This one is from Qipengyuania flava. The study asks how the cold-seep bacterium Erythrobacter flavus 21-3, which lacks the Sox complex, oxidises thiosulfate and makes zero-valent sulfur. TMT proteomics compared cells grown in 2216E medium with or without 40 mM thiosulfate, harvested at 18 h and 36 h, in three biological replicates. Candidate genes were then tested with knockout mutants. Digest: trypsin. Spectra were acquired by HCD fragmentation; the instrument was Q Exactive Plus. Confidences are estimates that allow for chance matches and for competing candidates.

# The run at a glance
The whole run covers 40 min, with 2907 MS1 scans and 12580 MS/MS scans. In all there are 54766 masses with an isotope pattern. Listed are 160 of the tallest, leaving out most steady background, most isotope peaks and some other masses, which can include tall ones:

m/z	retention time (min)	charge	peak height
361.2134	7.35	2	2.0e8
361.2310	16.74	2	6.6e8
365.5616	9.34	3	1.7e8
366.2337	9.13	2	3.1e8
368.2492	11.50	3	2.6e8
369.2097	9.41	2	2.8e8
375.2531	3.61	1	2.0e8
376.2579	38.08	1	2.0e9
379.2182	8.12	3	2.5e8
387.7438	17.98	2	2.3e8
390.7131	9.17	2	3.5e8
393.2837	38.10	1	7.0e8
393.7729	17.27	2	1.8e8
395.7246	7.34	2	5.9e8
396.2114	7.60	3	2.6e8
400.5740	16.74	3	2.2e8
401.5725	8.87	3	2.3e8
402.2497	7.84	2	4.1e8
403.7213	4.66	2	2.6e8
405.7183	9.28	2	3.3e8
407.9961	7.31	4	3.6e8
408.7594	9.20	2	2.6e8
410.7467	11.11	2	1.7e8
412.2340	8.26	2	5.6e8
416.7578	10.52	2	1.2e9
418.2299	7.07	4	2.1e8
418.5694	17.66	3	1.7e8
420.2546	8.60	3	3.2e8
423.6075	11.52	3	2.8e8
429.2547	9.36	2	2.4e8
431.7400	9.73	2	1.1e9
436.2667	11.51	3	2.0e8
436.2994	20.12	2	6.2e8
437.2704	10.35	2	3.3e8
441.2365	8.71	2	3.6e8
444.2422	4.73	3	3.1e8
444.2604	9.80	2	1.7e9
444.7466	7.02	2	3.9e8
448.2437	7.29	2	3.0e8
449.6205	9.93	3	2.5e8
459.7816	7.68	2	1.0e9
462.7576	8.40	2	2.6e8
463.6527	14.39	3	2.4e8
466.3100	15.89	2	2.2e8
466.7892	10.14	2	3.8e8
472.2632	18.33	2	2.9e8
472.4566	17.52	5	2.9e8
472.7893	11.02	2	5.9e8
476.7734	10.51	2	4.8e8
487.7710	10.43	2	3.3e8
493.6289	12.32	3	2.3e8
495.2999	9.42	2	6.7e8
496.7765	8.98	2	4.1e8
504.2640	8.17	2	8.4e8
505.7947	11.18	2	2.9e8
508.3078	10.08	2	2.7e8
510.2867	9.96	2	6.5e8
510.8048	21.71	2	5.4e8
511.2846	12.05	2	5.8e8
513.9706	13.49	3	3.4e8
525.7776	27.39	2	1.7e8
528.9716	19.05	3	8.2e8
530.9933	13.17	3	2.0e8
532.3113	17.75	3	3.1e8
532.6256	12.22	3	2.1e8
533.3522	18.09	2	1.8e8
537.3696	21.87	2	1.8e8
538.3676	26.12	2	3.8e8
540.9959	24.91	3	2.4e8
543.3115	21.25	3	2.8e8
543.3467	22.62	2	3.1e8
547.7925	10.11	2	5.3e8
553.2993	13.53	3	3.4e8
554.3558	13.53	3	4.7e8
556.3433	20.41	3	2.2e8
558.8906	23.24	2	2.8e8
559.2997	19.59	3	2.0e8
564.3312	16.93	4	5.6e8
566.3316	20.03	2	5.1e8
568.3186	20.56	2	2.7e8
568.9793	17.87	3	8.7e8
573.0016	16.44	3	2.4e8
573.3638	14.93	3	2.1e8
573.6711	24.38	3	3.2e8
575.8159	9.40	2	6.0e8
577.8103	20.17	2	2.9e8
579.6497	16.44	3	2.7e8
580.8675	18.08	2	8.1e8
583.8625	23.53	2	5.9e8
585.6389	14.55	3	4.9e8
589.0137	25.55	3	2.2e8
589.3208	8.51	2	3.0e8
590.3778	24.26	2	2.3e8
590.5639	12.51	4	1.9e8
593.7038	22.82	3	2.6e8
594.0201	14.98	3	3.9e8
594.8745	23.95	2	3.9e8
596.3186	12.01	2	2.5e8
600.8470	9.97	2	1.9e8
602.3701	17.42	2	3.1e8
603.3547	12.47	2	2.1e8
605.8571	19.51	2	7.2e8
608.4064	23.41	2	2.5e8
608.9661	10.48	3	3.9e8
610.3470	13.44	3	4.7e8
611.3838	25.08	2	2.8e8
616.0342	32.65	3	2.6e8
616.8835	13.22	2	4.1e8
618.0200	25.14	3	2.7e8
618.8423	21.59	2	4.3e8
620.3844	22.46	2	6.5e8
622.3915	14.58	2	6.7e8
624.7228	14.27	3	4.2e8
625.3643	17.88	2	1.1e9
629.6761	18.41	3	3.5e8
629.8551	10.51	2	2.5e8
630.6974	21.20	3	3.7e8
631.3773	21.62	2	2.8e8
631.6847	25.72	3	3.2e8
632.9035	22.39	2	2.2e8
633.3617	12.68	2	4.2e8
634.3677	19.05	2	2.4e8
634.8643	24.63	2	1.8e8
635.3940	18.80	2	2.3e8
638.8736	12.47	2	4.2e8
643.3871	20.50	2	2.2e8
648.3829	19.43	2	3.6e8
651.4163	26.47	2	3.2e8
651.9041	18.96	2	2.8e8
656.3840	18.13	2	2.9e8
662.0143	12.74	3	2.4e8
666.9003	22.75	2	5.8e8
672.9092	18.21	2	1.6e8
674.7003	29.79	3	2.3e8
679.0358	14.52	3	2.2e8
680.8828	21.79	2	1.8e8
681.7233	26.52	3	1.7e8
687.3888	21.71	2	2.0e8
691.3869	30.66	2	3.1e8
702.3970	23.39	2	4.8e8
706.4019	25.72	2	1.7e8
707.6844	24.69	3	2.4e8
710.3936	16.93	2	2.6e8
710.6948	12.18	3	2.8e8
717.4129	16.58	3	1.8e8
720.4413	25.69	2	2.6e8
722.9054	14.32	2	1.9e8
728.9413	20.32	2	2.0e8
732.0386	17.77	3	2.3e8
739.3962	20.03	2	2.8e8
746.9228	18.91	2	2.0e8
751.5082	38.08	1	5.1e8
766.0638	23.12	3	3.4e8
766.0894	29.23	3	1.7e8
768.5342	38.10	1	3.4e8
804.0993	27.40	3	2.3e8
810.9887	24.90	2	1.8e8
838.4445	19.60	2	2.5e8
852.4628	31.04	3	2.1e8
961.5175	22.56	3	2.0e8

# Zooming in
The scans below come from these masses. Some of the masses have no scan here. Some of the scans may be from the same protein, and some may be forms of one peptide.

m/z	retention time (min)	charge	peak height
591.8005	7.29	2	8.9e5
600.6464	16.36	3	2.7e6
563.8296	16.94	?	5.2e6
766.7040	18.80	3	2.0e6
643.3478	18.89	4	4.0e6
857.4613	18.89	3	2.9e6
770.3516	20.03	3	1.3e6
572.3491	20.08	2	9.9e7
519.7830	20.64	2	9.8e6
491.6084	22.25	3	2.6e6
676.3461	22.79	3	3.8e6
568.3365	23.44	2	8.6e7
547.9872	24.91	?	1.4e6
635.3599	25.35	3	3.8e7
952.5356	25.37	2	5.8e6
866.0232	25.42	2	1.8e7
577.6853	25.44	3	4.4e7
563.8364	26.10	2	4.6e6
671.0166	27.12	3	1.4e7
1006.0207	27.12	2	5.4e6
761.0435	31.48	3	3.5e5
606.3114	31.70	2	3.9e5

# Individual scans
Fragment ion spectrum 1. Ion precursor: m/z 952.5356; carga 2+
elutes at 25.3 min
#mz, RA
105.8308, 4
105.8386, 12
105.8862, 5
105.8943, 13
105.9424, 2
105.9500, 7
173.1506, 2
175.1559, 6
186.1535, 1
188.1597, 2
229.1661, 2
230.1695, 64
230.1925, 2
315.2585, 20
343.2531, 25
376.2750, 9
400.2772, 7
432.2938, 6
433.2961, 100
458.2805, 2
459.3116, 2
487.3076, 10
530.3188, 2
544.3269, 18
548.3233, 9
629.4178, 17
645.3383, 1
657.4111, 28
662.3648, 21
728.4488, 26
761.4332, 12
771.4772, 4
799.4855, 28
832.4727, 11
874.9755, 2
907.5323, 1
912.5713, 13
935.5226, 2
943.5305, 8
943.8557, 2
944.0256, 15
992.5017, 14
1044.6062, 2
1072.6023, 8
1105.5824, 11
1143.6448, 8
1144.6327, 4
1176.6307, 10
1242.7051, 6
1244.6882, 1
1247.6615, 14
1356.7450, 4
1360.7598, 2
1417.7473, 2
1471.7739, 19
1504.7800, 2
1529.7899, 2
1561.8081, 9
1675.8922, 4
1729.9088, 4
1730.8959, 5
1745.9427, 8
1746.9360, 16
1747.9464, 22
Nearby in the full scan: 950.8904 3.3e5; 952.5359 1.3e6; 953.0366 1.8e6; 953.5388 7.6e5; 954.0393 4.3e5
Marked peaks: y2 at 433.2961 | whole tag at 230.1695 | b7 at 799.4855 | b5 at 657.4111 | b6 at 728.4488 | b1 at 343.2531 | y4 at 662.3648 | a1 at 315.2585 | b13 at 1471.7739 | b4 at 544.3269 | a5 at 629.4178 | precursor-NH3²⁺ at 944.0256 | y7 at 992.5017 | y10 at 1247.6615 | b8 at 912.5713 | y5 at 761.4332 | y6 at 832.4727 | y8 at 1105.5824 | y9 at 1176.6307 | b3 at 487.3076 | y3 at 548.3233 | y14 at 1561.8081 | y1 at 376.2750 | b9 at 1072.6023 | b10 at 1143.6448 | precursor-H2O²⁺ at 943.5305 | b2 at 400.2772 | b11 at 1242.7051 | b12 at 1356.7450 | a3 at 459.3116 | y13 at 1504.7800 | a9 at 1044.6062 | y3-H2O at 530.3188 | y12 at 1417.7473 | y11 at 1360.7598 | y4-NH3 at 645.3383
Putative IDs:
- (+229.16)-IGSGIAALC(+57.02)AVNDGK(+229.16) (99%)
From: Alanine--tRNA ligase (alaS, A0A5P6NDE6, Qipengyuania flava)

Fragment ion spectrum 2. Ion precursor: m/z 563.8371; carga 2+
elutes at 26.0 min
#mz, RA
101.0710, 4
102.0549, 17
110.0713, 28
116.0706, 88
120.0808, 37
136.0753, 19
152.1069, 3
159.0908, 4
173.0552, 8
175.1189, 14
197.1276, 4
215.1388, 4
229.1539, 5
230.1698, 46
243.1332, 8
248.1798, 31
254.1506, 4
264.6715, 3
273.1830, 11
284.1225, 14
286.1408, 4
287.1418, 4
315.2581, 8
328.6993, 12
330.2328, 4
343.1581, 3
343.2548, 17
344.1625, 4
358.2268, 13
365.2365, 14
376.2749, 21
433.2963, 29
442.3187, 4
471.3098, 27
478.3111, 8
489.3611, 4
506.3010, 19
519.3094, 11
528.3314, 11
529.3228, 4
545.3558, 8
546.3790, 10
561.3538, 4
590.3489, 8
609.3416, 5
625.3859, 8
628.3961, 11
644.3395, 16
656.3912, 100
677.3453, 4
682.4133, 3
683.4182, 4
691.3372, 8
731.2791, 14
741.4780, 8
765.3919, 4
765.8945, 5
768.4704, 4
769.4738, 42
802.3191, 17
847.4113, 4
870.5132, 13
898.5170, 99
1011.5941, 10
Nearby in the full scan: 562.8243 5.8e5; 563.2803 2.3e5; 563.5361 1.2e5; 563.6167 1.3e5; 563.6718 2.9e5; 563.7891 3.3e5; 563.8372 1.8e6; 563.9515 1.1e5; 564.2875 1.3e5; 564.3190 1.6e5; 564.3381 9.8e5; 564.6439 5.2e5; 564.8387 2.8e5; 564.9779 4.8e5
Marked peaks: b4 at 656.3912 | b6 at 898.5170 | y1 at 116.0706 | whole tag at 230.1698 | b5 at 769.4738 | b2 at 471.3098 | b1 at 343.2548 | Imm-E at 102.0549 | b3 at 528.3314 | a4 at 628.3961 | b7 at 1011.5941 | a5 at 741.4780 | a1 at 315.2581 | internal IE at 243.1332 | y2 at 229.1539 | internal IE-CO at 215.1388 | Imm-Q at 101.0710
Putative IDs:
- (+229.16)-LQGQIEIP (99%)
From: Glutathione hydrolase proenzyme (ggt_1, A0A3T1CF08, Qipengyuania flava)

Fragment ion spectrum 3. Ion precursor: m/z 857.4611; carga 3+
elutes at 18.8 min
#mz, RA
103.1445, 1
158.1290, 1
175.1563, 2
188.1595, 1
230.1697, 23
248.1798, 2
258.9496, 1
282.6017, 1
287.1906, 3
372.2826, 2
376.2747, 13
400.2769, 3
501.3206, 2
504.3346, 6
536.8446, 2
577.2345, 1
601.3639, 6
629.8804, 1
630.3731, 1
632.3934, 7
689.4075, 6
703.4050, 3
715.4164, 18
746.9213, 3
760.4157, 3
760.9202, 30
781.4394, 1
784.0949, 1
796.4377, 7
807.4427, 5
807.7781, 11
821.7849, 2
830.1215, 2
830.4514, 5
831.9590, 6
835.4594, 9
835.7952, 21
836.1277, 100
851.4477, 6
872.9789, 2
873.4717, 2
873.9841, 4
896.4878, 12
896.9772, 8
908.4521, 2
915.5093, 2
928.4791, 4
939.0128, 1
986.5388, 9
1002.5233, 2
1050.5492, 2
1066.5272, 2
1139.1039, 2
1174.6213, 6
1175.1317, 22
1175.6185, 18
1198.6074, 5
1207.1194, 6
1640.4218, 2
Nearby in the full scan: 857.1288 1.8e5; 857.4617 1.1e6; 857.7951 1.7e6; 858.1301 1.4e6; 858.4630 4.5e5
Marked peaks: precursor-CH4SO³⁺ at 836.1277 | b10²⁺ at 760.9202 | whole tag at 230.1697 | b5 at 715.4164 | y1 at 376.2747 | y12-CH4SO²⁺ at 896.4878 | b13-NH3²⁺ at 896.9772 | b11²⁺ at 796.4377 | y3 at 632.3934 | b7²⁺ at 601.3639 | precursor-H2O³⁺ at 851.4477 | y2 at 504.3346 | b12²⁺ at 831.9590 | y12²⁺ at 928.4791 | b1 at 287.1906 | b2 at 400.2769 | b9²⁺ at 703.4050 | y6-CH4SO at 915.5093 | y7 at 1050.5492 | b6²⁺ at 536.8446 | b3 at 501.3206 | a2 at 372.2826 | b8²⁺ at 629.8804
Putative IDs:
- (+229.16)-GITVDK(+229.16)EGFDAAM(+15.99)EQQK(+229.16) (99%)
From: Alanine--tRNA ligase (alaS, A0A5P6NDE6, Qipengyuania flava)

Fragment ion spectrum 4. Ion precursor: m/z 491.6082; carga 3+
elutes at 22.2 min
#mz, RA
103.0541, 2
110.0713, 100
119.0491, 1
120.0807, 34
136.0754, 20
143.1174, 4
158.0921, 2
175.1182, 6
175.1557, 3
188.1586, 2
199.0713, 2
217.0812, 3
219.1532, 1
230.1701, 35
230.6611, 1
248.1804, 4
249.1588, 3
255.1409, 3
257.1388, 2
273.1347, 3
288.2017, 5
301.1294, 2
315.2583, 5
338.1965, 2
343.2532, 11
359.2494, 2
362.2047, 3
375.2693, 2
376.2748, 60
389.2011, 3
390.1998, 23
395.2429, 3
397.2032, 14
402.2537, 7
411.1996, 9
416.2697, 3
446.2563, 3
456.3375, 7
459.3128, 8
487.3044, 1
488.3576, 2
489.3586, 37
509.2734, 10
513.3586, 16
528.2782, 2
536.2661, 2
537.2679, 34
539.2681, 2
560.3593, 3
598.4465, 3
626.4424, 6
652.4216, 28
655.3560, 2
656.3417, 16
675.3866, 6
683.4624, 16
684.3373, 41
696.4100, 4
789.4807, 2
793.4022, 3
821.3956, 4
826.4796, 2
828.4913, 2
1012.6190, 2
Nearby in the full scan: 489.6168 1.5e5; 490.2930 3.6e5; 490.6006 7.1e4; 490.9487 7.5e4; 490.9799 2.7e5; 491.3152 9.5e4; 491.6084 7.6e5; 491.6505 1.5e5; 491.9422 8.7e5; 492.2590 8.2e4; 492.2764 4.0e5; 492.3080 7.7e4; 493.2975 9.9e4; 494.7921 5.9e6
Marked peaks: Imm-H at 110.0713 | y1 at 376.2748 | b3 at 684.3373 | y2 at 489.3586 | whole tag at 230.1701 | b2 at 537.2679 | Imm-F at 120.0807 | y3 at 652.4216 | b1 at 390.1998 | Imm-Y at 136.0754 | a3 at 656.3417 | a2 at 509.2734 | b4²⁺ at 411.1996 | b4 at 821.3956 | internal HY-CO at 273.1347 | a1 at 362.2047 | y4²⁺ at 395.2429 | a4 at 793.4022 | y4 at 789.4807 | internal HY at 301.1294 | y1-NH3 at 359.2494
Putative IDs:
- (+229.16)-C(+57.02)FFHYIK(+229.16) (99%)
From: ATPase AAA (D0Y83_10640, A0A222EUJ6, Qipengyuania flava)

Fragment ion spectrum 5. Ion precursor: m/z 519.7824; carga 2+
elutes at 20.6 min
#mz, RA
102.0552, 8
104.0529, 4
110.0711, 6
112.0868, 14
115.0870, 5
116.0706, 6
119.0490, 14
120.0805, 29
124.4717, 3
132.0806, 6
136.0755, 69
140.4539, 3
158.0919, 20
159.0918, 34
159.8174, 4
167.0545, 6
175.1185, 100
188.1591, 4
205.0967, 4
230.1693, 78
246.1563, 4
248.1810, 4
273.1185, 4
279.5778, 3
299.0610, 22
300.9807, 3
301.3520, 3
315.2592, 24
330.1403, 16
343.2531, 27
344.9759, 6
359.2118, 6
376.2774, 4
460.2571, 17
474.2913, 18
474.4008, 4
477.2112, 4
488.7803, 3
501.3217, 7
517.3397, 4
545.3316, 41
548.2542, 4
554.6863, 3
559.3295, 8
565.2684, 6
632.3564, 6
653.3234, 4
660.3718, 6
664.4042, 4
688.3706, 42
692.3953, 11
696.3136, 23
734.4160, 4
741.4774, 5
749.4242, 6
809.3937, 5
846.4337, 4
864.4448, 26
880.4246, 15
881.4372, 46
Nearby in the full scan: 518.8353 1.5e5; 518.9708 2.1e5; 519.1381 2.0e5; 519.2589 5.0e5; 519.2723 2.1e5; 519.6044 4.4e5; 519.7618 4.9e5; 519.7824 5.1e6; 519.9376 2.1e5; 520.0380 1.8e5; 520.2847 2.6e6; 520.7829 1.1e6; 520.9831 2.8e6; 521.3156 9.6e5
Marked peaks: y1 at 175.1185 | whole tag at 230.1693 | b3 at 545.3316 | Imm-F at 120.0805 | b1 at 343.2531 | b6 at 864.4448 | a1 at 315.2592 | y6 at 696.3136 | y1-NH3 at 158.0919 | b2 at 474.2913 | y3-NH3 at 330.1403 | Imm-R-NH3 at 112.0868 | b4 at 692.3953 | y5 at 565.2684 | b5 at 749.4242 | a4 at 664.4042 | y2-NH3 at 273.1185 | a3 at 517.3397 | y4-NH3 at 477.2112 | b6-H2O at 846.4337 | Imm-M at 104.0529 | y5-NH3 at 548.2542 | internal FG at 205.0967
Putative IDs:
- (+229.16)-IMAFGDR (99%)
From: Glutathione hydrolase proenzyme (ggt_1, A0A3T1CF08, Qipengyuania flava)

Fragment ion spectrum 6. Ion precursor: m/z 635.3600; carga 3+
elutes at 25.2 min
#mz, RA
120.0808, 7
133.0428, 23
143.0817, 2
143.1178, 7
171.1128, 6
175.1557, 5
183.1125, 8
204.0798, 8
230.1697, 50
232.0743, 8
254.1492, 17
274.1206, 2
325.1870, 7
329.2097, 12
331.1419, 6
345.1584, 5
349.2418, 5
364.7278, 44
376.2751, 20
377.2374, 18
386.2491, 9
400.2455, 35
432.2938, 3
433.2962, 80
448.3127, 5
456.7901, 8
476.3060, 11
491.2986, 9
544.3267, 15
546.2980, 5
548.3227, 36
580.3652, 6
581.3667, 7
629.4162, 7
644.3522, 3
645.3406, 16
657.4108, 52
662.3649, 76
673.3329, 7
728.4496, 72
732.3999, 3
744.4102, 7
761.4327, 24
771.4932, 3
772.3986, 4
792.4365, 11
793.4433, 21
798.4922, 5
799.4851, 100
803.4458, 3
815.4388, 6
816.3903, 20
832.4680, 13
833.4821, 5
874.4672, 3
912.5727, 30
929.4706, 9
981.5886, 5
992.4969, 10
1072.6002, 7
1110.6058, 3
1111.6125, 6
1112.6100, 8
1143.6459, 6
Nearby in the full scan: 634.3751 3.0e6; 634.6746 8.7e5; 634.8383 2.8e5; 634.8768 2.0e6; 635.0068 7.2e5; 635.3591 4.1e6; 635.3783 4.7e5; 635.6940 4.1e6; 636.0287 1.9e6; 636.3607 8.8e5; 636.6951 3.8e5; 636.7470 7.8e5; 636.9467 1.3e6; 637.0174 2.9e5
Same neutral mass as scan 1, at another charge and at about the same time. Recurring here: scan 1's b10, y1, y2, y3, y4, y5, y6 and y7.
Marked peaks: b7 at 799.4851 | y2 at 433.2962 | y4 at 662.3649 | b6 at 728.4496 | b5 at 657.4108 | whole tag at 230.1697 | y3 at 548.3227 | b8 at 912.5727 | y5 at 761.4327 | Imm-C(cam) at 133.0428 | y1 at 376.2751 | y4-NH3 at 645.3406 | b4 at 544.3267 | y6 at 832.4680 | y7 at 992.4969 | internal C(+57.02)A at 232.0743 | internal C(+57.02)A-CO at 204.0798 | b9 at 1072.6002 | y5-NH3 at 744.4102 | internal GI-CO at 143.1178 | a5 at 629.4162 | y6-NH3 at 815.4388 | b10 at 1143.6459 | internal GI at 171.1128 | internal C(+57.02)AV at 331.1419 | internal ALC(+57.02) at 345.1584 | a7 at 771.4932 | y4-H2O at 644.3522 | internal LC(+57.02) at 274.1206 | internal AA at 143.0817
Putative IDs:
- (+229.16)-IGSGIAALC(+57.02)AVNDGK(+229.16) (99%)
From: Alanine--tRNA ligase (alaS, A0A5P6NDE6, Qipengyuania flava)

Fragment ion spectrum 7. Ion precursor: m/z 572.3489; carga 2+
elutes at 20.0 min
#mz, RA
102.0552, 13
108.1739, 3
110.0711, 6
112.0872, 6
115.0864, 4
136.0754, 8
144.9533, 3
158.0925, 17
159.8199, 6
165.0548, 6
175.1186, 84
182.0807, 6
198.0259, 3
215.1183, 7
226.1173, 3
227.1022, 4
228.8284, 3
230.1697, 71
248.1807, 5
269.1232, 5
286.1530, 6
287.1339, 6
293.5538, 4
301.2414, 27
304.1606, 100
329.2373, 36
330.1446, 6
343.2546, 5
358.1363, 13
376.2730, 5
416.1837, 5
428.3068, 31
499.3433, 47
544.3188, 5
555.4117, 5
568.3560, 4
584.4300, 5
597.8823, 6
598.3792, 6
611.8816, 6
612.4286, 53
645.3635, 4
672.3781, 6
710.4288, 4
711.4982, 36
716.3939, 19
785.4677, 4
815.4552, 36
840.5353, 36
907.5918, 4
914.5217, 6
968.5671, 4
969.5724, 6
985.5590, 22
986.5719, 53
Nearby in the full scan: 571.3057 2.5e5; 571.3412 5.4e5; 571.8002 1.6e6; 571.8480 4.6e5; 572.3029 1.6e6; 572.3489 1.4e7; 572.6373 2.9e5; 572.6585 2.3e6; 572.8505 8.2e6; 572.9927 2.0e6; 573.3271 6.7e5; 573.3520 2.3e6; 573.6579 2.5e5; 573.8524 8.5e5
Marked peaks: y2 at 304.1606 | y1 at 175.1186 | whole tag at 230.1697 | b4 at 612.4286 | b3 at 499.3433 | y7 at 815.4552 | b6 at 840.5353 | b1 at 329.2373 | b5 at 711.4982 | b2 at 428.3068 | a1 at 301.2414 | y6 at 716.3939 | y1-NH3 at 158.0925 | Imm-E at 102.0552 | Imm-R-NH3 at 112.0872 | y2-H2O at 286.1530 | y2-NH3 at 287.1339 | b7 at 969.5724 | a4 at 584.4300 | y3-NH3 at 416.1837 | y5 at 645.3635
Putative IDs:
- (+229.16)-VVALVEER (99%)
From: Alanine--tRNA ligase (alaS, A0A5P6NDE6, Qipengyuania flava)

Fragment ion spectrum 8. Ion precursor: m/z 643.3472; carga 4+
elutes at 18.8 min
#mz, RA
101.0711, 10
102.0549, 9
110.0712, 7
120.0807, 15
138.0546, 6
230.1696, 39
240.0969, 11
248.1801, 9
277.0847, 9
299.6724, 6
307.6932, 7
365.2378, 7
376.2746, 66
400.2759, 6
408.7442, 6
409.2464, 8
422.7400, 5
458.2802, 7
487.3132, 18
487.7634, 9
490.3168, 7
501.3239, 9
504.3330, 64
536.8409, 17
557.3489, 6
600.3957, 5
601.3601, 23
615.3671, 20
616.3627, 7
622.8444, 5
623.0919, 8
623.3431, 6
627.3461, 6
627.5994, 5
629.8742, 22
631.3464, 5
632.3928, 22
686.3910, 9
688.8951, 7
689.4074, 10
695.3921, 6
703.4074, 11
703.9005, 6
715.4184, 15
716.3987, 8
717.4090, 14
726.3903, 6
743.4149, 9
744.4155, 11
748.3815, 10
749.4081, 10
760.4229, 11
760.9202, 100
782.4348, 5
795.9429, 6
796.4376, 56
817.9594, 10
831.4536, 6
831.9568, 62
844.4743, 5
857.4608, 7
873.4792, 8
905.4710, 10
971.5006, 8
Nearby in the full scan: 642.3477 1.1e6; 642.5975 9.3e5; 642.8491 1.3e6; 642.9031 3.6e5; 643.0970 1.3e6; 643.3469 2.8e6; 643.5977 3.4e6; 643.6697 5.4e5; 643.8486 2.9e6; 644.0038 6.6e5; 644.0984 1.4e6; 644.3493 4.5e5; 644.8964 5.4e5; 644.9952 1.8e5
The same neutral mass as scan 3, at another charge and at about the same time. Shared peaks include scan 3's b8²⁺, b9²⁺, b10²⁺, b11²⁺, b12²⁺, y1, y2 and y3.
Marked peaks: b10²⁺ at 760.9202 | y1 at 376.2746 | y2 at 504.3330 | b12²⁺ at 831.9568 | b11²⁺ at 796.4376 | whole tag at 230.1696 | b7²⁺ at 601.3601 | y3 at 632.3928 | b8²⁺ at 629.8742 | y3-NH3 at 615.3671 | b6²⁺ at 536.8409 | Imm-F at 120.0807 | b5 at 715.4184 | b9²⁺ at 703.4074 | Imm-Q at 101.0711 | b13²⁺ at 905.4710 | b3 at 501.3239 | Imm-E at 102.0549 | internal M(+15.99)E at 277.0847 | precursor³⁺ at 857.4608 | precursor-CH4SO⁴⁺ at 627.3461 | b2 at 400.2759 | b4 at 600.3957 | precursor-CH4SO⁴⁺ isotope at 627.5994 | y5-CH4SO at 844.4743
Putative IDs:
- (+229.16)-GITVDK(+229.16)EGFDAAM(+15.99)EQQK(+229.16) (99%)
From: Alanine--tRNA ligase (alaS, A0A5P6NDE6, Qipengyuania flava)

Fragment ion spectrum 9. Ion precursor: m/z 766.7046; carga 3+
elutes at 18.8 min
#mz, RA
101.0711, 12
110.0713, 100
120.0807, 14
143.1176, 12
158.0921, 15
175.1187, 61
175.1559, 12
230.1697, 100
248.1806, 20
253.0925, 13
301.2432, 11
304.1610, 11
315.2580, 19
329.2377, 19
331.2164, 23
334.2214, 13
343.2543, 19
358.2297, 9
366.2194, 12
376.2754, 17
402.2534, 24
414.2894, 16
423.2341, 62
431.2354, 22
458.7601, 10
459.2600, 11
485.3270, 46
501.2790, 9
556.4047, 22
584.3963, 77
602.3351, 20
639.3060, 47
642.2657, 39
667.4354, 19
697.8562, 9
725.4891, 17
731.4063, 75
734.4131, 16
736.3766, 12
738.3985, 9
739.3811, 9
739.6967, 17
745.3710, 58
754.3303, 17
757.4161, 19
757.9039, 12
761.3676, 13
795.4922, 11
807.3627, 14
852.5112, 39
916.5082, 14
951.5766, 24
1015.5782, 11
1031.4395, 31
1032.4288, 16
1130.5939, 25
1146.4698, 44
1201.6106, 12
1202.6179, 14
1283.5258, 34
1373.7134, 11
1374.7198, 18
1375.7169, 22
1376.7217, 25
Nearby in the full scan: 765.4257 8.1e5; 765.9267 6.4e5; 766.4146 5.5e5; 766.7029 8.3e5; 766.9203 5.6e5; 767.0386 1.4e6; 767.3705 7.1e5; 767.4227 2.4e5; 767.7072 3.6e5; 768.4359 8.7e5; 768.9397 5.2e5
Marked peaks: whole tag at 230.1697 | Imm-H at 110.0713 | b4 at 584.3963 | y3 at 423.2341 | y1 at 175.1187 | precursor-CH4SO³⁺ at 745.3710 | y5 at 639.3060 | b3 at 485.3270 | y9 at 1146.4698 | y10²⁺ at 642.2657 | b7-CH4SO at 852.5112 | y10 at 1283.5258 | y8 at 1031.4395 | b8-CH4SO at 951.5766 | a4 at 556.4047 | b5-CH4SO at 667.4354 | b1 at 343.2543 | a1 at 315.2580 | y6 at 754.3303 | b2 at 414.2894 | y1-NH3 at 158.0921 | Imm-F at 120.0807 | b7 at 916.5082 | internal HD at 253.0925 | Imm-Q at 101.0711 | b8 at 1015.5782 | b6-CH4SO at 795.4922
Putative IDs:
- (+229.16)-IAAVM(+15.99)QGVHDNYDTDTFR (99%)
From: Alanine--tRNA ligase (alaS, A0A5P6NDE6, Qipengyuania flava)

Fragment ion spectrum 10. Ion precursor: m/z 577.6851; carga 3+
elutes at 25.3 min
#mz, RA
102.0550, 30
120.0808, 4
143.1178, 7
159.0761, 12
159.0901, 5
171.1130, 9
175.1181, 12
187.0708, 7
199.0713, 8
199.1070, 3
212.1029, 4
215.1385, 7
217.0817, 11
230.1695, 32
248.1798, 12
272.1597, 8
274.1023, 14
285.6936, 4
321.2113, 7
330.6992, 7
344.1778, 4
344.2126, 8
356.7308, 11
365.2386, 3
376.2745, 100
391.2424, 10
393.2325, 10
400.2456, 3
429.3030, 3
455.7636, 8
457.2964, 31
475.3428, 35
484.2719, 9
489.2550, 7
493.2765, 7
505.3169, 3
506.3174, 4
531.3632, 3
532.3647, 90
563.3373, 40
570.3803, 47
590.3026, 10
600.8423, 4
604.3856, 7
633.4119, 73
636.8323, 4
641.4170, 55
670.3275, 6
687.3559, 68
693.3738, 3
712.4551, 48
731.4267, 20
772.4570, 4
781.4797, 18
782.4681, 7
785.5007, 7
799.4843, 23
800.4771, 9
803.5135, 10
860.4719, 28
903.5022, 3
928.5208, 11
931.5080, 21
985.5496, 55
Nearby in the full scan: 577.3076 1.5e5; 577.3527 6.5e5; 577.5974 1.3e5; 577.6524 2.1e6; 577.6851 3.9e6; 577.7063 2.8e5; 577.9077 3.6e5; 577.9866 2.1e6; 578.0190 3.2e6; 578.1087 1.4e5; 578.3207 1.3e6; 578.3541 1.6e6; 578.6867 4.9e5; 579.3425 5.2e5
Marked peaks: y1 at 376.2745 | y3 at 532.3647 | y4 at 633.4119 | b8 at 985.5496 | b4 at 641.4170 | b5 at 712.4551 | b3 at 570.3803 | y2 at 475.3428 | whole tag at 230.1695 | b2 at 457.2964 | Imm-E at 102.0550 | b6 at 799.4843 | b6-H2O at 781.4797 | internal SEG at 274.1023 | internal AS at 159.0761 | b7 at 928.5208 | internal SE at 217.0817 | y6 at 803.5135 | internal GL at 171.1130 | internal SE-H2O at 199.0713 | b1 at 344.2126 | internal GLT at 272.1597 | y6-H2O at 785.5007 | internal EG at 187.0708 | internal GL-CO at 143.1178 | internal LT at 215.1385 | a2 at 429.3030 | y5-NH3²⁺ at 365.2386
Putative IDs:
- (+229.16)-NLIAASEGLTGVK(+229.16) (99%)
From: Alanine--tRNA ligase (alaS, A0A5P6NDE6, Qipengyuania flava)
Apparently also in the isolation window: (+229.16)-YLGPAEAIPTWQR, 3+, precursor 577.65. Ions: y1 at 175.1181 | y3 at 489.2550 | b2 at 506.3174 | b3 at 563.3373 | y4 at 590.3026 | y5 at 687.3559 | b5 at 731.4267 | b6 at 860.4719 | b7 at 931.5080

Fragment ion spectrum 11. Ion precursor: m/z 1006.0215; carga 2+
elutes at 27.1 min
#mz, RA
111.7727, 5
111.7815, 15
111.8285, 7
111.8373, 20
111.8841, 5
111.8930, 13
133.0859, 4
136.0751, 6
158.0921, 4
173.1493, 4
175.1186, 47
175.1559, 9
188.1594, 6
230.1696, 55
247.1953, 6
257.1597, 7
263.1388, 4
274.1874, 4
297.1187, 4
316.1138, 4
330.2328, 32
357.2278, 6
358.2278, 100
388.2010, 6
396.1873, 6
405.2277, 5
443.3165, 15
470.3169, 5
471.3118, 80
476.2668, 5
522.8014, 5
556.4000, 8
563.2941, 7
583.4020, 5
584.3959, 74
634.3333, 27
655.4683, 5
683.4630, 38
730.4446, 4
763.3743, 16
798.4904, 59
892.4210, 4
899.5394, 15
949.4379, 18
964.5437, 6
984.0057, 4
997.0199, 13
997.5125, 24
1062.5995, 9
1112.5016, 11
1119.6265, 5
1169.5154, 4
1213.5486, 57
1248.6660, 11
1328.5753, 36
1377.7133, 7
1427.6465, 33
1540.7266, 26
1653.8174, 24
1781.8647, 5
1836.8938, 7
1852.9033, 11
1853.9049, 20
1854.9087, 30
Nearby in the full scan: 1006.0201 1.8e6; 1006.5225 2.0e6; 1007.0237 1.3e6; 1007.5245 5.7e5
Marked peaks: b1 at 358.2278 | b2 at 471.3118 | b3 at 584.3959 | b5 at 798.4904 | y11 at 1213.5486 | whole tag at 230.1696 | y1 at 175.1186 | b4 at 683.4630 | y12 at 1328.5753 | y13 at 1427.6465 | a1 at 330.2328 | y6 at 634.3333 | y14 at 1540.7266 | y15 at 1653.8174 | precursor-NH3²⁺ at 997.5125 | y9 at 949.4379 | y7 at 763.3743 | b6 at 899.5394 | a2 at 443.3165 | precursor-H2O²⁺ at 997.0199 | b9 at 1248.6660 | y10 at 1112.5016 | b7 at 1062.5995 | a3 at 556.4000 | y2-NH3 at 257.1597 | y5 at 563.2941 | b10 at 1377.7133 | Imm-Y at 136.0751 | y3-NH3 at 388.2010 | y4 at 476.2668 | y3 at 405.2277 | a4 at 655.4683 | b8 at 1119.6265 | y1-NH3 at 158.0921 | y2 at 274.1874 | internal GEE at 316.1138 | y8 at 892.4210
Putative IDs:
- (+229.16)-QLLVDTYGEEASAMVR (99%)
From: Triosephosphate isomerase (tpiA, A0A222EU79, Qipengyuania flava)

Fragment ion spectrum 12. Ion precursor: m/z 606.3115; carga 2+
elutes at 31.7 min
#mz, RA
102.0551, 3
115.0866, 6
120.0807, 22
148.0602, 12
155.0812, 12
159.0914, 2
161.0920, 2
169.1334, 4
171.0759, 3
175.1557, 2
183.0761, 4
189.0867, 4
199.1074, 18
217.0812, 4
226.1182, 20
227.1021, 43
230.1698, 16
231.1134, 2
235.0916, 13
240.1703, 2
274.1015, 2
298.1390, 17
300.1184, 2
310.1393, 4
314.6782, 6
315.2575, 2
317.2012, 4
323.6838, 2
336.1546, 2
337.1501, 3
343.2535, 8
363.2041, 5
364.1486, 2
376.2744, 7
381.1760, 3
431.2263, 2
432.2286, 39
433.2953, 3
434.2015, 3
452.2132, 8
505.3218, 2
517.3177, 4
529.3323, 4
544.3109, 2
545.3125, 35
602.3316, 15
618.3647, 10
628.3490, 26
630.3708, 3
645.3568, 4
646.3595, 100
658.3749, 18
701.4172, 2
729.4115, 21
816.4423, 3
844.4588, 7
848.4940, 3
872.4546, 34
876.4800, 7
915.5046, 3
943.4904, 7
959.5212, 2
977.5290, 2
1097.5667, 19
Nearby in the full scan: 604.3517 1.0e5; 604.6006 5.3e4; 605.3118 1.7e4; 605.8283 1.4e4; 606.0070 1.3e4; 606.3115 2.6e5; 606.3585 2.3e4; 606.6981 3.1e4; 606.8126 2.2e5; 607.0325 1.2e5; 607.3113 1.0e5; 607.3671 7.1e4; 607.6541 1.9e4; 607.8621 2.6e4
Marked peaks: Imm-F at 120.0807 | b4 at 729.4115 | b3 at 658.3749 | whole tag at 230.1698 | y2 at 235.0916 | y1 at 148.0602 | b1 at 343.2535 | b5 at 876.4800 | b2 at 529.3323 | y2-H2O at 217.0812 | Imm-E at 102.0551 | a4 at 701.4172 | Imm-W at 159.0914 | b6-H2O at 959.5212 | a1 at 315.2575 | b6 at 977.5290
Putative IDs:
- (+229.16)-LWEAFTSE (99%)
From: ATPase AAA (D0Y83_10640, A0A222EUJ6, Qipengyuania flava)

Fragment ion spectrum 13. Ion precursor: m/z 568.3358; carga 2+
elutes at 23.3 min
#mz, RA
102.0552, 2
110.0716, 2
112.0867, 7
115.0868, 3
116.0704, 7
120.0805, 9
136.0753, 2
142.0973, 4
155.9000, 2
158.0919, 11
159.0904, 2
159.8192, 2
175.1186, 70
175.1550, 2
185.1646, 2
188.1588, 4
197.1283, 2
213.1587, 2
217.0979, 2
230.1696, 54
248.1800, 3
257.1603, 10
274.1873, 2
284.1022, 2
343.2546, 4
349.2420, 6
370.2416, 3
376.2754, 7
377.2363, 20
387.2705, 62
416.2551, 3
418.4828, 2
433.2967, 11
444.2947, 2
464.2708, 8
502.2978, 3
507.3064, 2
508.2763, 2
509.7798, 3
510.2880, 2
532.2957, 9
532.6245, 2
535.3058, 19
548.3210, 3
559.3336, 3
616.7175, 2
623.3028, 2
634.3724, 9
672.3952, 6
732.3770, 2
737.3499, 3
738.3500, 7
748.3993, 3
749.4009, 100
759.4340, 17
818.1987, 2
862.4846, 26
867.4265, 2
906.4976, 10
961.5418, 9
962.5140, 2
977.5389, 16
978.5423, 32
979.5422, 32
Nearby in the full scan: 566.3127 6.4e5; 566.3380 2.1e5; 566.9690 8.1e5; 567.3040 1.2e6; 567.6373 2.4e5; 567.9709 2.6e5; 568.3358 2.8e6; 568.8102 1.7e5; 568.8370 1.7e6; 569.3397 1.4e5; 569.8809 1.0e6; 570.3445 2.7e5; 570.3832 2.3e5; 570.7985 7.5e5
Marked peaks: b5 at 749.4009 | y1 at 175.1186 | y3 at 387.2705 | whole tag at 230.1696 | b6 at 862.4846 | b1 at 377.2363 | b3 at 535.3058 | y7 at 759.4340 | y1-NH3 at 158.0919 | y2-NH3 at 257.1603 | Imm-F at 120.0805 | b7 at 961.5418 | b4 at 634.3724 | b2 at 464.2708 | Imm-R-NH3 at 112.0867 | y6 at 672.3952 | a1 at 349.2420 | precursor-H2O²⁺ at 559.3336 | y4 at 502.2978 | y3-NH3 at 370.2416 | y2 at 274.1873 | a3 at 507.3064 | internal LV-CO at 185.1646 | internal LV at 213.1587
Putative IDs:
- (+229.16)-FSAVDLVR (99%)
From: Alanine--tRNA ligase (alaS, A0A5P6NDE6, Qipengyuania flava)

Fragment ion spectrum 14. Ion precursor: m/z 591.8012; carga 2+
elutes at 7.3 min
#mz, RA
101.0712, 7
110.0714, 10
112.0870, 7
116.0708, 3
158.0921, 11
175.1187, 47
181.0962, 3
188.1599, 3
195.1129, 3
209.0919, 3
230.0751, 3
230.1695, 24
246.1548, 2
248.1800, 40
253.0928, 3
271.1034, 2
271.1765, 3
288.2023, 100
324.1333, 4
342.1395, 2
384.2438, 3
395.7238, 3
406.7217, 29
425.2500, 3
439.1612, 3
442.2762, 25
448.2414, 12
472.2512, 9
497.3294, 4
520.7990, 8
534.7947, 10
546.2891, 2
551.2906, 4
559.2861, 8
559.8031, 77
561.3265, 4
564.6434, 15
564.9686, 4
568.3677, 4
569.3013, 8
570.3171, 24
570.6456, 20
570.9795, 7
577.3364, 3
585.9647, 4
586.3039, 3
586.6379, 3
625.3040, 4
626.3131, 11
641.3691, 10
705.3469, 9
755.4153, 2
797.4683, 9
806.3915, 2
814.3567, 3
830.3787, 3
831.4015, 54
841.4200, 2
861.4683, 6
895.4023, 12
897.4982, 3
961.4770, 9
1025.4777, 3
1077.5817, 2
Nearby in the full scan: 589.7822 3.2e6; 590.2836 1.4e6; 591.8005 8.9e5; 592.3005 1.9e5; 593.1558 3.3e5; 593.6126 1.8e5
Marked peaks: y2 at 288.2023 | precursor-CH4SO²⁺ at 559.8031 | b6-CH4SO at 831.4015 | y1 at 175.1187 | whole tag at 230.1695 | b6 at 895.4023 | y1-NH3 at 158.0921 | y6 at 705.3469 | Imm-R-NH3 at 112.0870 | y2-NH3 at 271.1765 | y7 at 806.3915
Putative IDs:
- (+229.16)-M(+15.99)TSTNDIR (60%)
- something else (40%)
From: Alanine--tRNA ligase (alaS, A0A5P6NDE6, Qipengyuania flava), if the peptide is right

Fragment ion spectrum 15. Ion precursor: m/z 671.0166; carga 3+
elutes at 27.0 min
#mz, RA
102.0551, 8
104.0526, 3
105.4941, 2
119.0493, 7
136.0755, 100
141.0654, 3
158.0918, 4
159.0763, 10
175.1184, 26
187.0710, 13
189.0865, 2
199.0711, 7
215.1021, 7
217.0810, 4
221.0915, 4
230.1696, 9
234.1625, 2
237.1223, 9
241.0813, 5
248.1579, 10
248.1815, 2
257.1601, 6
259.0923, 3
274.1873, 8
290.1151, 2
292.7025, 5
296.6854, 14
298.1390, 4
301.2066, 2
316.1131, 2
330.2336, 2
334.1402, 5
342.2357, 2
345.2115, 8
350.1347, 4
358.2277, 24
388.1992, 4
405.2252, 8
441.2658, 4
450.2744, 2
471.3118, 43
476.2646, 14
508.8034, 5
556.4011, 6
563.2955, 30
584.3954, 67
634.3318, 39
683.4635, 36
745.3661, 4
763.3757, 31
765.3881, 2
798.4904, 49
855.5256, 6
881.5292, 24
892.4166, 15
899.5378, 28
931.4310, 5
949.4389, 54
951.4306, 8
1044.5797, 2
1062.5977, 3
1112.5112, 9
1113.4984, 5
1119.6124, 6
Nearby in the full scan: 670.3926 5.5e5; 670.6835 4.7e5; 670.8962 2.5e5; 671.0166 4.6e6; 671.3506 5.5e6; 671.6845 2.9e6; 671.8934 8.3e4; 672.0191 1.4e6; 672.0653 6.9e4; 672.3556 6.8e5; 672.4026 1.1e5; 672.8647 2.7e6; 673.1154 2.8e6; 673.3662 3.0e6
Same neutral mass as scan 11, at another charge and at about the same time. The peaks in common include that scan's y3, y4, y5, y6, y7, y8, y9 and y10.
Marked peaks: Imm-Y at 136.0755 | b3 at 584.3954 | y9 at 949.4389 | b5 at 798.4904 | b2 at 471.3118 | y6 at 634.3318 | b4 at 683.4635 | y7 at 763.3757 | y5 at 563.2955 | b6 at 899.5378 | y1 at 175.1184 | b6-H2O at 881.5292 | b1 at 358.2277 | y8 at 892.4166 | y4 at 476.2646 | internal GE at 187.0710 | internal AS at 159.0763 | whole tag at 230.1696 | y10 at 1112.5112 | y3 at 405.2252 | Imm-E at 102.0551 | y2 at 274.1873 | internal VD at 215.1021 | internal DT-H2O at 199.0711 | y2-NH3 at 257.1601 | b8 at 1119.6124 | a3 at 556.4011 | y9-H2O at 931.4310 | internal EE-H2O at 241.0813 | y1-NH3 at 158.0918 | internal YGE at 350.1347 | y7-H2O at 745.3661 | internal DT at 217.0810 | internal YG at 221.0915 | y3-NH3 at 388.1992 | Imm-M at 104.0526 | internal AS-H2O at 141.0654 | b7 at 1062.5977 | internal EE at 259.0923 | internal DT-CO at 189.0865 | internal GEE at 316.1131 | internal SAM at 290.1151 | a1 at 330.2336
Putative IDs:
- (+229.16)-QLLVDTYGEEASAMVR (99%)
From: Triosephosphate isomerase (tpiA, A0A222EU79, Qipengyuania flava)

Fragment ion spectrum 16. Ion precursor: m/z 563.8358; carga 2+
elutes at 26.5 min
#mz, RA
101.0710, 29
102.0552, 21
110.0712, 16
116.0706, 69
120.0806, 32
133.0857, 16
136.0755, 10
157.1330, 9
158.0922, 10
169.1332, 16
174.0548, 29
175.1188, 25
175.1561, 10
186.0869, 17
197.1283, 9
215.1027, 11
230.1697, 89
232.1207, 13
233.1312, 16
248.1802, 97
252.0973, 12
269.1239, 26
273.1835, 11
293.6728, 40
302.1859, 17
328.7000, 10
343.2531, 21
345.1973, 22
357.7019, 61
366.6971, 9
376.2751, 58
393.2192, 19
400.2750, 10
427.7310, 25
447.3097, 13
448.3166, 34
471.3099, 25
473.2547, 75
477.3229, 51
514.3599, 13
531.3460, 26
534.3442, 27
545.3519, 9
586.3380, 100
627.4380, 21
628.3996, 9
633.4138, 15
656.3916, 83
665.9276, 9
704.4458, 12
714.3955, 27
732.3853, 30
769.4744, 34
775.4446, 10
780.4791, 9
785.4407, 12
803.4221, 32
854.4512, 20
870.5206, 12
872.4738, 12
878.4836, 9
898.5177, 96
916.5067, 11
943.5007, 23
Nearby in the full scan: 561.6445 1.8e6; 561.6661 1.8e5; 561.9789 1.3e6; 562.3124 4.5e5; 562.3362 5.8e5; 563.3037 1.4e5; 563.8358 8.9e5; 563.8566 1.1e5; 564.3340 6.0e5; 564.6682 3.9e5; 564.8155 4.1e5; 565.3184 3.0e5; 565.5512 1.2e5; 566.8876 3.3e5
The same precursor as scan 2. Recurring here: scan 2's b1, b2, b4, b5, b6 and y1.
Marked peaks: b6 at 898.5177 | whole tag at 230.1697 | b4 at 656.3916 | y1 at 116.0706 | b5 at 769.4744 | Imm-Q at 101.0710 | b2 at 471.3099 | b1 at 343.2531 | Imm-E at 102.0552 | a6 at 870.5206 | a4 at 628.3996
Putative IDs:
- (+229.16)-LQGQIEIP (99%)
From: Glutathione hydrolase proenzyme (ggt_1, A0A3T1CF08, Qipengyuania flava)

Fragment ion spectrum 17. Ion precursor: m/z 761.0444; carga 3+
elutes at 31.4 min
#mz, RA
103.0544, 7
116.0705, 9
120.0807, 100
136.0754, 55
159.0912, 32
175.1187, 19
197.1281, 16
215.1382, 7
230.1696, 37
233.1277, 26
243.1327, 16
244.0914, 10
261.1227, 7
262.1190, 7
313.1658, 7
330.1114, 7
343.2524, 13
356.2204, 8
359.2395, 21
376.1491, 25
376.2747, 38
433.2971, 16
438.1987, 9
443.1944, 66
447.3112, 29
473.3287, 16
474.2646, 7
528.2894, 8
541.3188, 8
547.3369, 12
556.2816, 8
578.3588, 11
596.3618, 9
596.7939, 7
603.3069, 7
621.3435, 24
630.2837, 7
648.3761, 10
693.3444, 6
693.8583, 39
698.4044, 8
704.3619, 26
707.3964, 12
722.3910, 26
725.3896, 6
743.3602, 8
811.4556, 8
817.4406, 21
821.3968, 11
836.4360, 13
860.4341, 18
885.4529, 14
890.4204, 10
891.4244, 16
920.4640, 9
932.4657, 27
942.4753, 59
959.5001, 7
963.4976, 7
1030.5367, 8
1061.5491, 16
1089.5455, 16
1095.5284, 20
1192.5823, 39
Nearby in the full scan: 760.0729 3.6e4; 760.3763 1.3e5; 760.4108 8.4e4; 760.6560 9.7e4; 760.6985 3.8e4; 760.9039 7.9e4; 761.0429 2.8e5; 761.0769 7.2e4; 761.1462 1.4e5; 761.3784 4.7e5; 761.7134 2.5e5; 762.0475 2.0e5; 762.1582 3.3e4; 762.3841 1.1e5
Marked peaks: Imm-F at 120.0807 | b6 at 942.4753 | Imm-Y at 136.0754 | y10 at 1192.5823 | whole tag at 230.1696 | y8 at 932.4657 | y6 at 704.3619 | b4 at 722.3910 | internal PY-CO at 233.1277 | internal PYD at 376.1491 | b3 at 621.3435 | y7 at 817.4406 | y3 at 359.2395 | y9 at 1095.5284 | y1 at 175.1187 | internal LT-H2O at 197.1281 | a7 at 1061.5491 | b7 at 1089.5455 | b5 at 885.4529 | b1 at 343.2524 | y4 at 474.2646 | y10²⁺ at 596.7939 | y5 at 603.3069 | internal LT at 215.1382 | internal PY at 261.1227
Putative IDs:
- (+229.16)-LYDTYGFPYDLTEDALR (99%)
From: Alanine--tRNA ligase (alaS, A0A5P6NDE6, Qipengyuania flava)

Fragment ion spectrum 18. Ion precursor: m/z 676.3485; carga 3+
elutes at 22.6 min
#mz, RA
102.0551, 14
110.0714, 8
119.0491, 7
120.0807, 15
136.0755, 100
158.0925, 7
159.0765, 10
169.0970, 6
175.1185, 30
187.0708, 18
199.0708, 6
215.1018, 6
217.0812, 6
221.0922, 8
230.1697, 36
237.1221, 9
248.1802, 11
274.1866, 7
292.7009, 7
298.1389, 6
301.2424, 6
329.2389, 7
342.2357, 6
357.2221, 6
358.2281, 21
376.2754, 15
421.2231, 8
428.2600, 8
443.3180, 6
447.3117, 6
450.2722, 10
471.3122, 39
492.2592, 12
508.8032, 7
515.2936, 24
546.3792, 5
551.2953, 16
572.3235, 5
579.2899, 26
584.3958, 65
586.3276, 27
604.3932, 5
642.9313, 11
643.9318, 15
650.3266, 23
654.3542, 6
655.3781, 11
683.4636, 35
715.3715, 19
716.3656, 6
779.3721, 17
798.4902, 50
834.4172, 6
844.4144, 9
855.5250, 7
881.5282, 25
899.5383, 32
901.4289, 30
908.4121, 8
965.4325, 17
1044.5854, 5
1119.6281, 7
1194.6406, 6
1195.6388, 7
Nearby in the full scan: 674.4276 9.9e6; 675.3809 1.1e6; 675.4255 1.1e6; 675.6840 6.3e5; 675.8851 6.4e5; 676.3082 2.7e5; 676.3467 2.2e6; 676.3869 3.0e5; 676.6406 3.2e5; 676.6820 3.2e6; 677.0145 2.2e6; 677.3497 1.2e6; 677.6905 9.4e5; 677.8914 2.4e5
Relative to scan 11, the neutral mass is about 16.00 Da heavier. The peaks in common include that scan's b2, b3, b4, b5, b6, b8, y1 and y2. Moved by the same mass: that scan's y3 to 421.2231, y4 to 492.2592, y5 to 579.2899, y6 to 650.3266, y7 to 779.3721.
Marked peaks: Imm-Y at 136.0755 | b3 at 584.3958 | b5 at 798.4902 | b2 at 471.3122 | whole tag at 230.1697 | b4 at 683.4636 | b6 at 899.5383 | y1 at 175.1185 | y6-CH4SO at 586.3276 | y5 at 579.2899 | b6-H2O at 881.5282 | y5-CH4SO at 515.2936 | y6 at 650.3266 | b1 at 358.2281 | y7-CH4SO at 715.3715 | internal GE at 187.0708 | y9 at 965.4325 | y7 at 779.3721 | Imm-E at 102.0551 | y4 at 492.2592 | internal AS at 159.0765 | y8-CH4SO at 844.4144 | y4-CH4SO at 428.2600 | internal YG at 221.0922 | y3 at 421.2231 | y8 at 908.4121 | y2 at 274.1866 | y1-NH3 at 158.0925 | b8 at 1119.6281 | internal DT at 217.0812 | internal VD at 215.1018 | internal DT-H2O at 199.0708 | a2 at 443.3180 | y3-CH4SO at 357.2221 | b7-H2O at 1044.5854
Putative IDs:
- (+229.16)-QLLVDTYGEEASAM(+15.99)VR (99%)
From: Triosephosphate isomerase (tpiA, A0A222EU79, Qipengyuania flava)

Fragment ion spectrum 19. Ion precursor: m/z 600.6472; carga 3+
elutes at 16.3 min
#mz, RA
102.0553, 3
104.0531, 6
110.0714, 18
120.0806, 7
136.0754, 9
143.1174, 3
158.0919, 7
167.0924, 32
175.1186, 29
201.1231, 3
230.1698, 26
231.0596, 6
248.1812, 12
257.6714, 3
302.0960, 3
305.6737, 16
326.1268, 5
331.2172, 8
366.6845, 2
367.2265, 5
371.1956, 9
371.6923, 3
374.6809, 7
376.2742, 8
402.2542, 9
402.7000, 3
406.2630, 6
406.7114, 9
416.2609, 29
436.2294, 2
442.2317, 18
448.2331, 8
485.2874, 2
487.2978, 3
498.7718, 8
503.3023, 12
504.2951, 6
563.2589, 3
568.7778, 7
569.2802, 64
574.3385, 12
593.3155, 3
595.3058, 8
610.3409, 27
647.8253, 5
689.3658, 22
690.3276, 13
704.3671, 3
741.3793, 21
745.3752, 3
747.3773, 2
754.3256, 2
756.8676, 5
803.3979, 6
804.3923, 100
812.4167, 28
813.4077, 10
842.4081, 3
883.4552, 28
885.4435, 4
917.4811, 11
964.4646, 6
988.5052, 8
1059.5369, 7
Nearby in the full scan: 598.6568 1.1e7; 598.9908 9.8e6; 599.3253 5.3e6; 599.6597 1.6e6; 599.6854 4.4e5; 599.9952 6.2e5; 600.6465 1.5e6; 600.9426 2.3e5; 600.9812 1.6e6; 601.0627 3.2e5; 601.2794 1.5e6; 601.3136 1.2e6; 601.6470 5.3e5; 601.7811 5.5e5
Marked peaks: b6 at 804.3923 | y1 at 175.1186 | y4 at 416.2609 | y7 at 812.4167 | y8 at 883.4552 | y5 at 610.3409 | whole tag at 230.1698 | b5 at 689.3658 | y6 at 741.3793 | Imm-H at 110.0714 | y8²⁺ at 442.2317 | y5²⁺ at 305.6737 | b4 at 574.3385 | b3 at 503.3023 | b7 at 917.4811 | b14²⁺ at 813.4077 | y7²⁺ at 406.7114 | b2 at 402.2542 | y6²⁺ at 371.1956 | b8 at 988.5052 | b1 at 331.2172 | y9²⁺ at 498.7718 | y1-NH3 at 158.0919 | internal DD at 231.0596 | Imm-M at 104.0531 | internal MH(+57.02) at 326.1268 | b13²⁺ at 756.8676 | y5-NH3 at 593.3155 | internal ADD at 302.0960 | internal H(+57.02)GAI at 436.2294 | b3-H2O at 485.2874
Putative IDs:
- (+229.16)-TATADDIAAMH(+57.02)GAIR (75%)
- something else (25%)
From: Triosephosphate isomerase (tpiA, A0A222EU79, Qipengyuania flava), if the peptide is right

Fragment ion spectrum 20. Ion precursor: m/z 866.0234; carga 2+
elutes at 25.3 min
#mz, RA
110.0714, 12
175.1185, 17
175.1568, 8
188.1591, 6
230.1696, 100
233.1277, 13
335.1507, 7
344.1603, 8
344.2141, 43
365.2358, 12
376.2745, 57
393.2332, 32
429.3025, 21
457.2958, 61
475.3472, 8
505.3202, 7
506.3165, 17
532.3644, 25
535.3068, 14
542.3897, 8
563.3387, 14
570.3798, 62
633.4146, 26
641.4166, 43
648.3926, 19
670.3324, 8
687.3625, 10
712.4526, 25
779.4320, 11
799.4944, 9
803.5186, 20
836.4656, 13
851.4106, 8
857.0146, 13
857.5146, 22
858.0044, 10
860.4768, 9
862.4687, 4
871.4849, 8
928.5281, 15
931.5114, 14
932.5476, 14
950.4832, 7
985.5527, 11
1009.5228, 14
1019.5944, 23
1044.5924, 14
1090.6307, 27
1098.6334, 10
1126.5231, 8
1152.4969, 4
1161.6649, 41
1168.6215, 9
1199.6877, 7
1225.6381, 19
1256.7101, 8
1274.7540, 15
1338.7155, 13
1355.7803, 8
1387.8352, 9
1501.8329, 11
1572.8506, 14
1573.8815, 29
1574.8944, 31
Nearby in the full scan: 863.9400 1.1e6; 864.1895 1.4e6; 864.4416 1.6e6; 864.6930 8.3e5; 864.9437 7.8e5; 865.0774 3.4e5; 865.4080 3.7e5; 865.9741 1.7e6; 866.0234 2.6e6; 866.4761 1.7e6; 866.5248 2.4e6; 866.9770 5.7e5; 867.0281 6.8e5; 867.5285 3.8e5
The same neutral mass as scan 10, in a different charge state and at about the same time. Recurring here: scan 10's b6, b7, b8, y1, y2, y3, y4 and y6.
Marked peaks: whole tag at 230.1696 | b3 at 570.3798 | b2 at 457.2958 | y1 at 376.2745 | b1 at 344.2141 | b4 at 641.4166 | y10 at 1161.6649 | y9 at 1090.6307 | y4 at 633.4146 | y3 at 532.3644 | b5 at 712.4526 | y8 at 1019.5944 | precursor-NH3²⁺ at 857.5146 | a2 at 429.3025 | y6 at 803.5186 | b7 at 928.5281 | y11 at 1274.7540 | y7 at 932.5476 | precursor-H2O²⁺ at 857.0146 | b8 at 985.5527 | b9 at 1098.6334 | b6 at 799.4944 | y12 at 1387.8352 | a3 at 542.3897 | b12 at 1355.7803 | y2 at 475.3472 | b11 at 1256.7101 | b10 at 1199.6877
Putative IDs:
- (+229.16)-NLIAASEGLTGVK(+229.16) (99%)
From: Alanine--tRNA ligase (alaS, A0A5P6NDE6, Qipengyuania flava)
Apparently also in the isolation window: (+229.16)-SAFLMTEPYTASSDATNIEC(+57.02)R, 3+, precursor 865.07. Ions: y1 at 175.1185 | y2 at 335.1507 | b3 at 535.3068 | b4 at 648.3926 | b5 at 779.4320 | b7 at 1009.5228 | y10 at 1152.4969

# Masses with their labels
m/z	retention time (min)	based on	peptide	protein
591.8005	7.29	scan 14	(+229.16)-M(+15.99)TSTNDIR (uncertain)	alaS, if the peptide is right
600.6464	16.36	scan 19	(+229.16)-TATADDIAAMH(+57.02)GAIR (uncertain)	tpiA, if the peptide is right
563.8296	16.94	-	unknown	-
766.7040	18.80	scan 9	(+229.16)-IAAVM(+15.99)QGVHDNYDTDTFR	alaS
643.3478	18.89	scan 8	(+229.16)-GITVDK(+229.16)EGFDAAM(+15.99)EQQK(+229.16)	alaS
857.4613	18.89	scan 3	(+229.16)-GITVDK(+229.16)EGFDAAM(+15.99)EQQK(+229.16)	alaS
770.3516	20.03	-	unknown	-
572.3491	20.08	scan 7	(+229.16)-VVALVEER	alaS
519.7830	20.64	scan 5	(+229.16)-IMAFGDR	Glutathione hydrolase proenzyme (A0A3T1CF08)
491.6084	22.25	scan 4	(+229.16)-C(+57.02)FFHYIK(+229.16)	ATPase AAA (A0A222EUJ6)
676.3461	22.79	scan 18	(+229.16)-QLLVDTYGEEASAM(+15.99)VR	tpiA
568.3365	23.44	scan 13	(+229.16)-FSAVDLVR	alaS
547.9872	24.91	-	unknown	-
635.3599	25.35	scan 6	(+229.16)-IGSGIAALC(+57.02)AVNDGK(+229.16)	alaS
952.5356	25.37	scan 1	(+229.16)-IGSGIAALC(+57.02)AVNDGK(+229.16)	alaS
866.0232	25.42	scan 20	(+229.16)-NLIAASEGLTGVK(+229.16)	alaS
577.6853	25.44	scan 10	(+229.16)-NLIAASEGLTGVK(+229.16)	alaS
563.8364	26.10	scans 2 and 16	(+229.16)-LQGQIEIP	Glutathione hydrolase proenzyme (A0A3T1CF08)
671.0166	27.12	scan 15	(+229.16)-QLLVDTYGEEASAMVR	tpiA
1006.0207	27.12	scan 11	(+229.16)-QLLVDTYGEEASAMVR	tpiA
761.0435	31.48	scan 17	(+229.16)-LYDTYGFPYDLTEDALR	alaS
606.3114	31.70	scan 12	(+229.16)-LWEAFTSE	ATPase AAA (A0A222EUJ6)

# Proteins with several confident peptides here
- Scans 1, 3, 6, 7, 8, 9, 10, 13, 17 and 20: 7 peptides of Alanine--tRNA ligase (alaS, A0A5P6NDE6, Qipengyuania flava). These scans cover residues 234-264, 391-407, 410-426, 740-747, 807-821 and 836-843 of its 885 residues. Scan 14 may belong here too.
- Scans 2, 5 and 16: 2 peptides of Glutathione hydrolase proenzyme (ggt_1, A0A3T1CF08, Qipengyuania flava). These scans cover residues 507-513 and 564-571 of its 571 residues.
- Scans 4 and 12: 2 peptides of ATPase AAA (D0Y83_10640, A0A222EUJ6, Qipengyuania flava). These scans cover residues 104-111 and 176-182 of its 284 residues.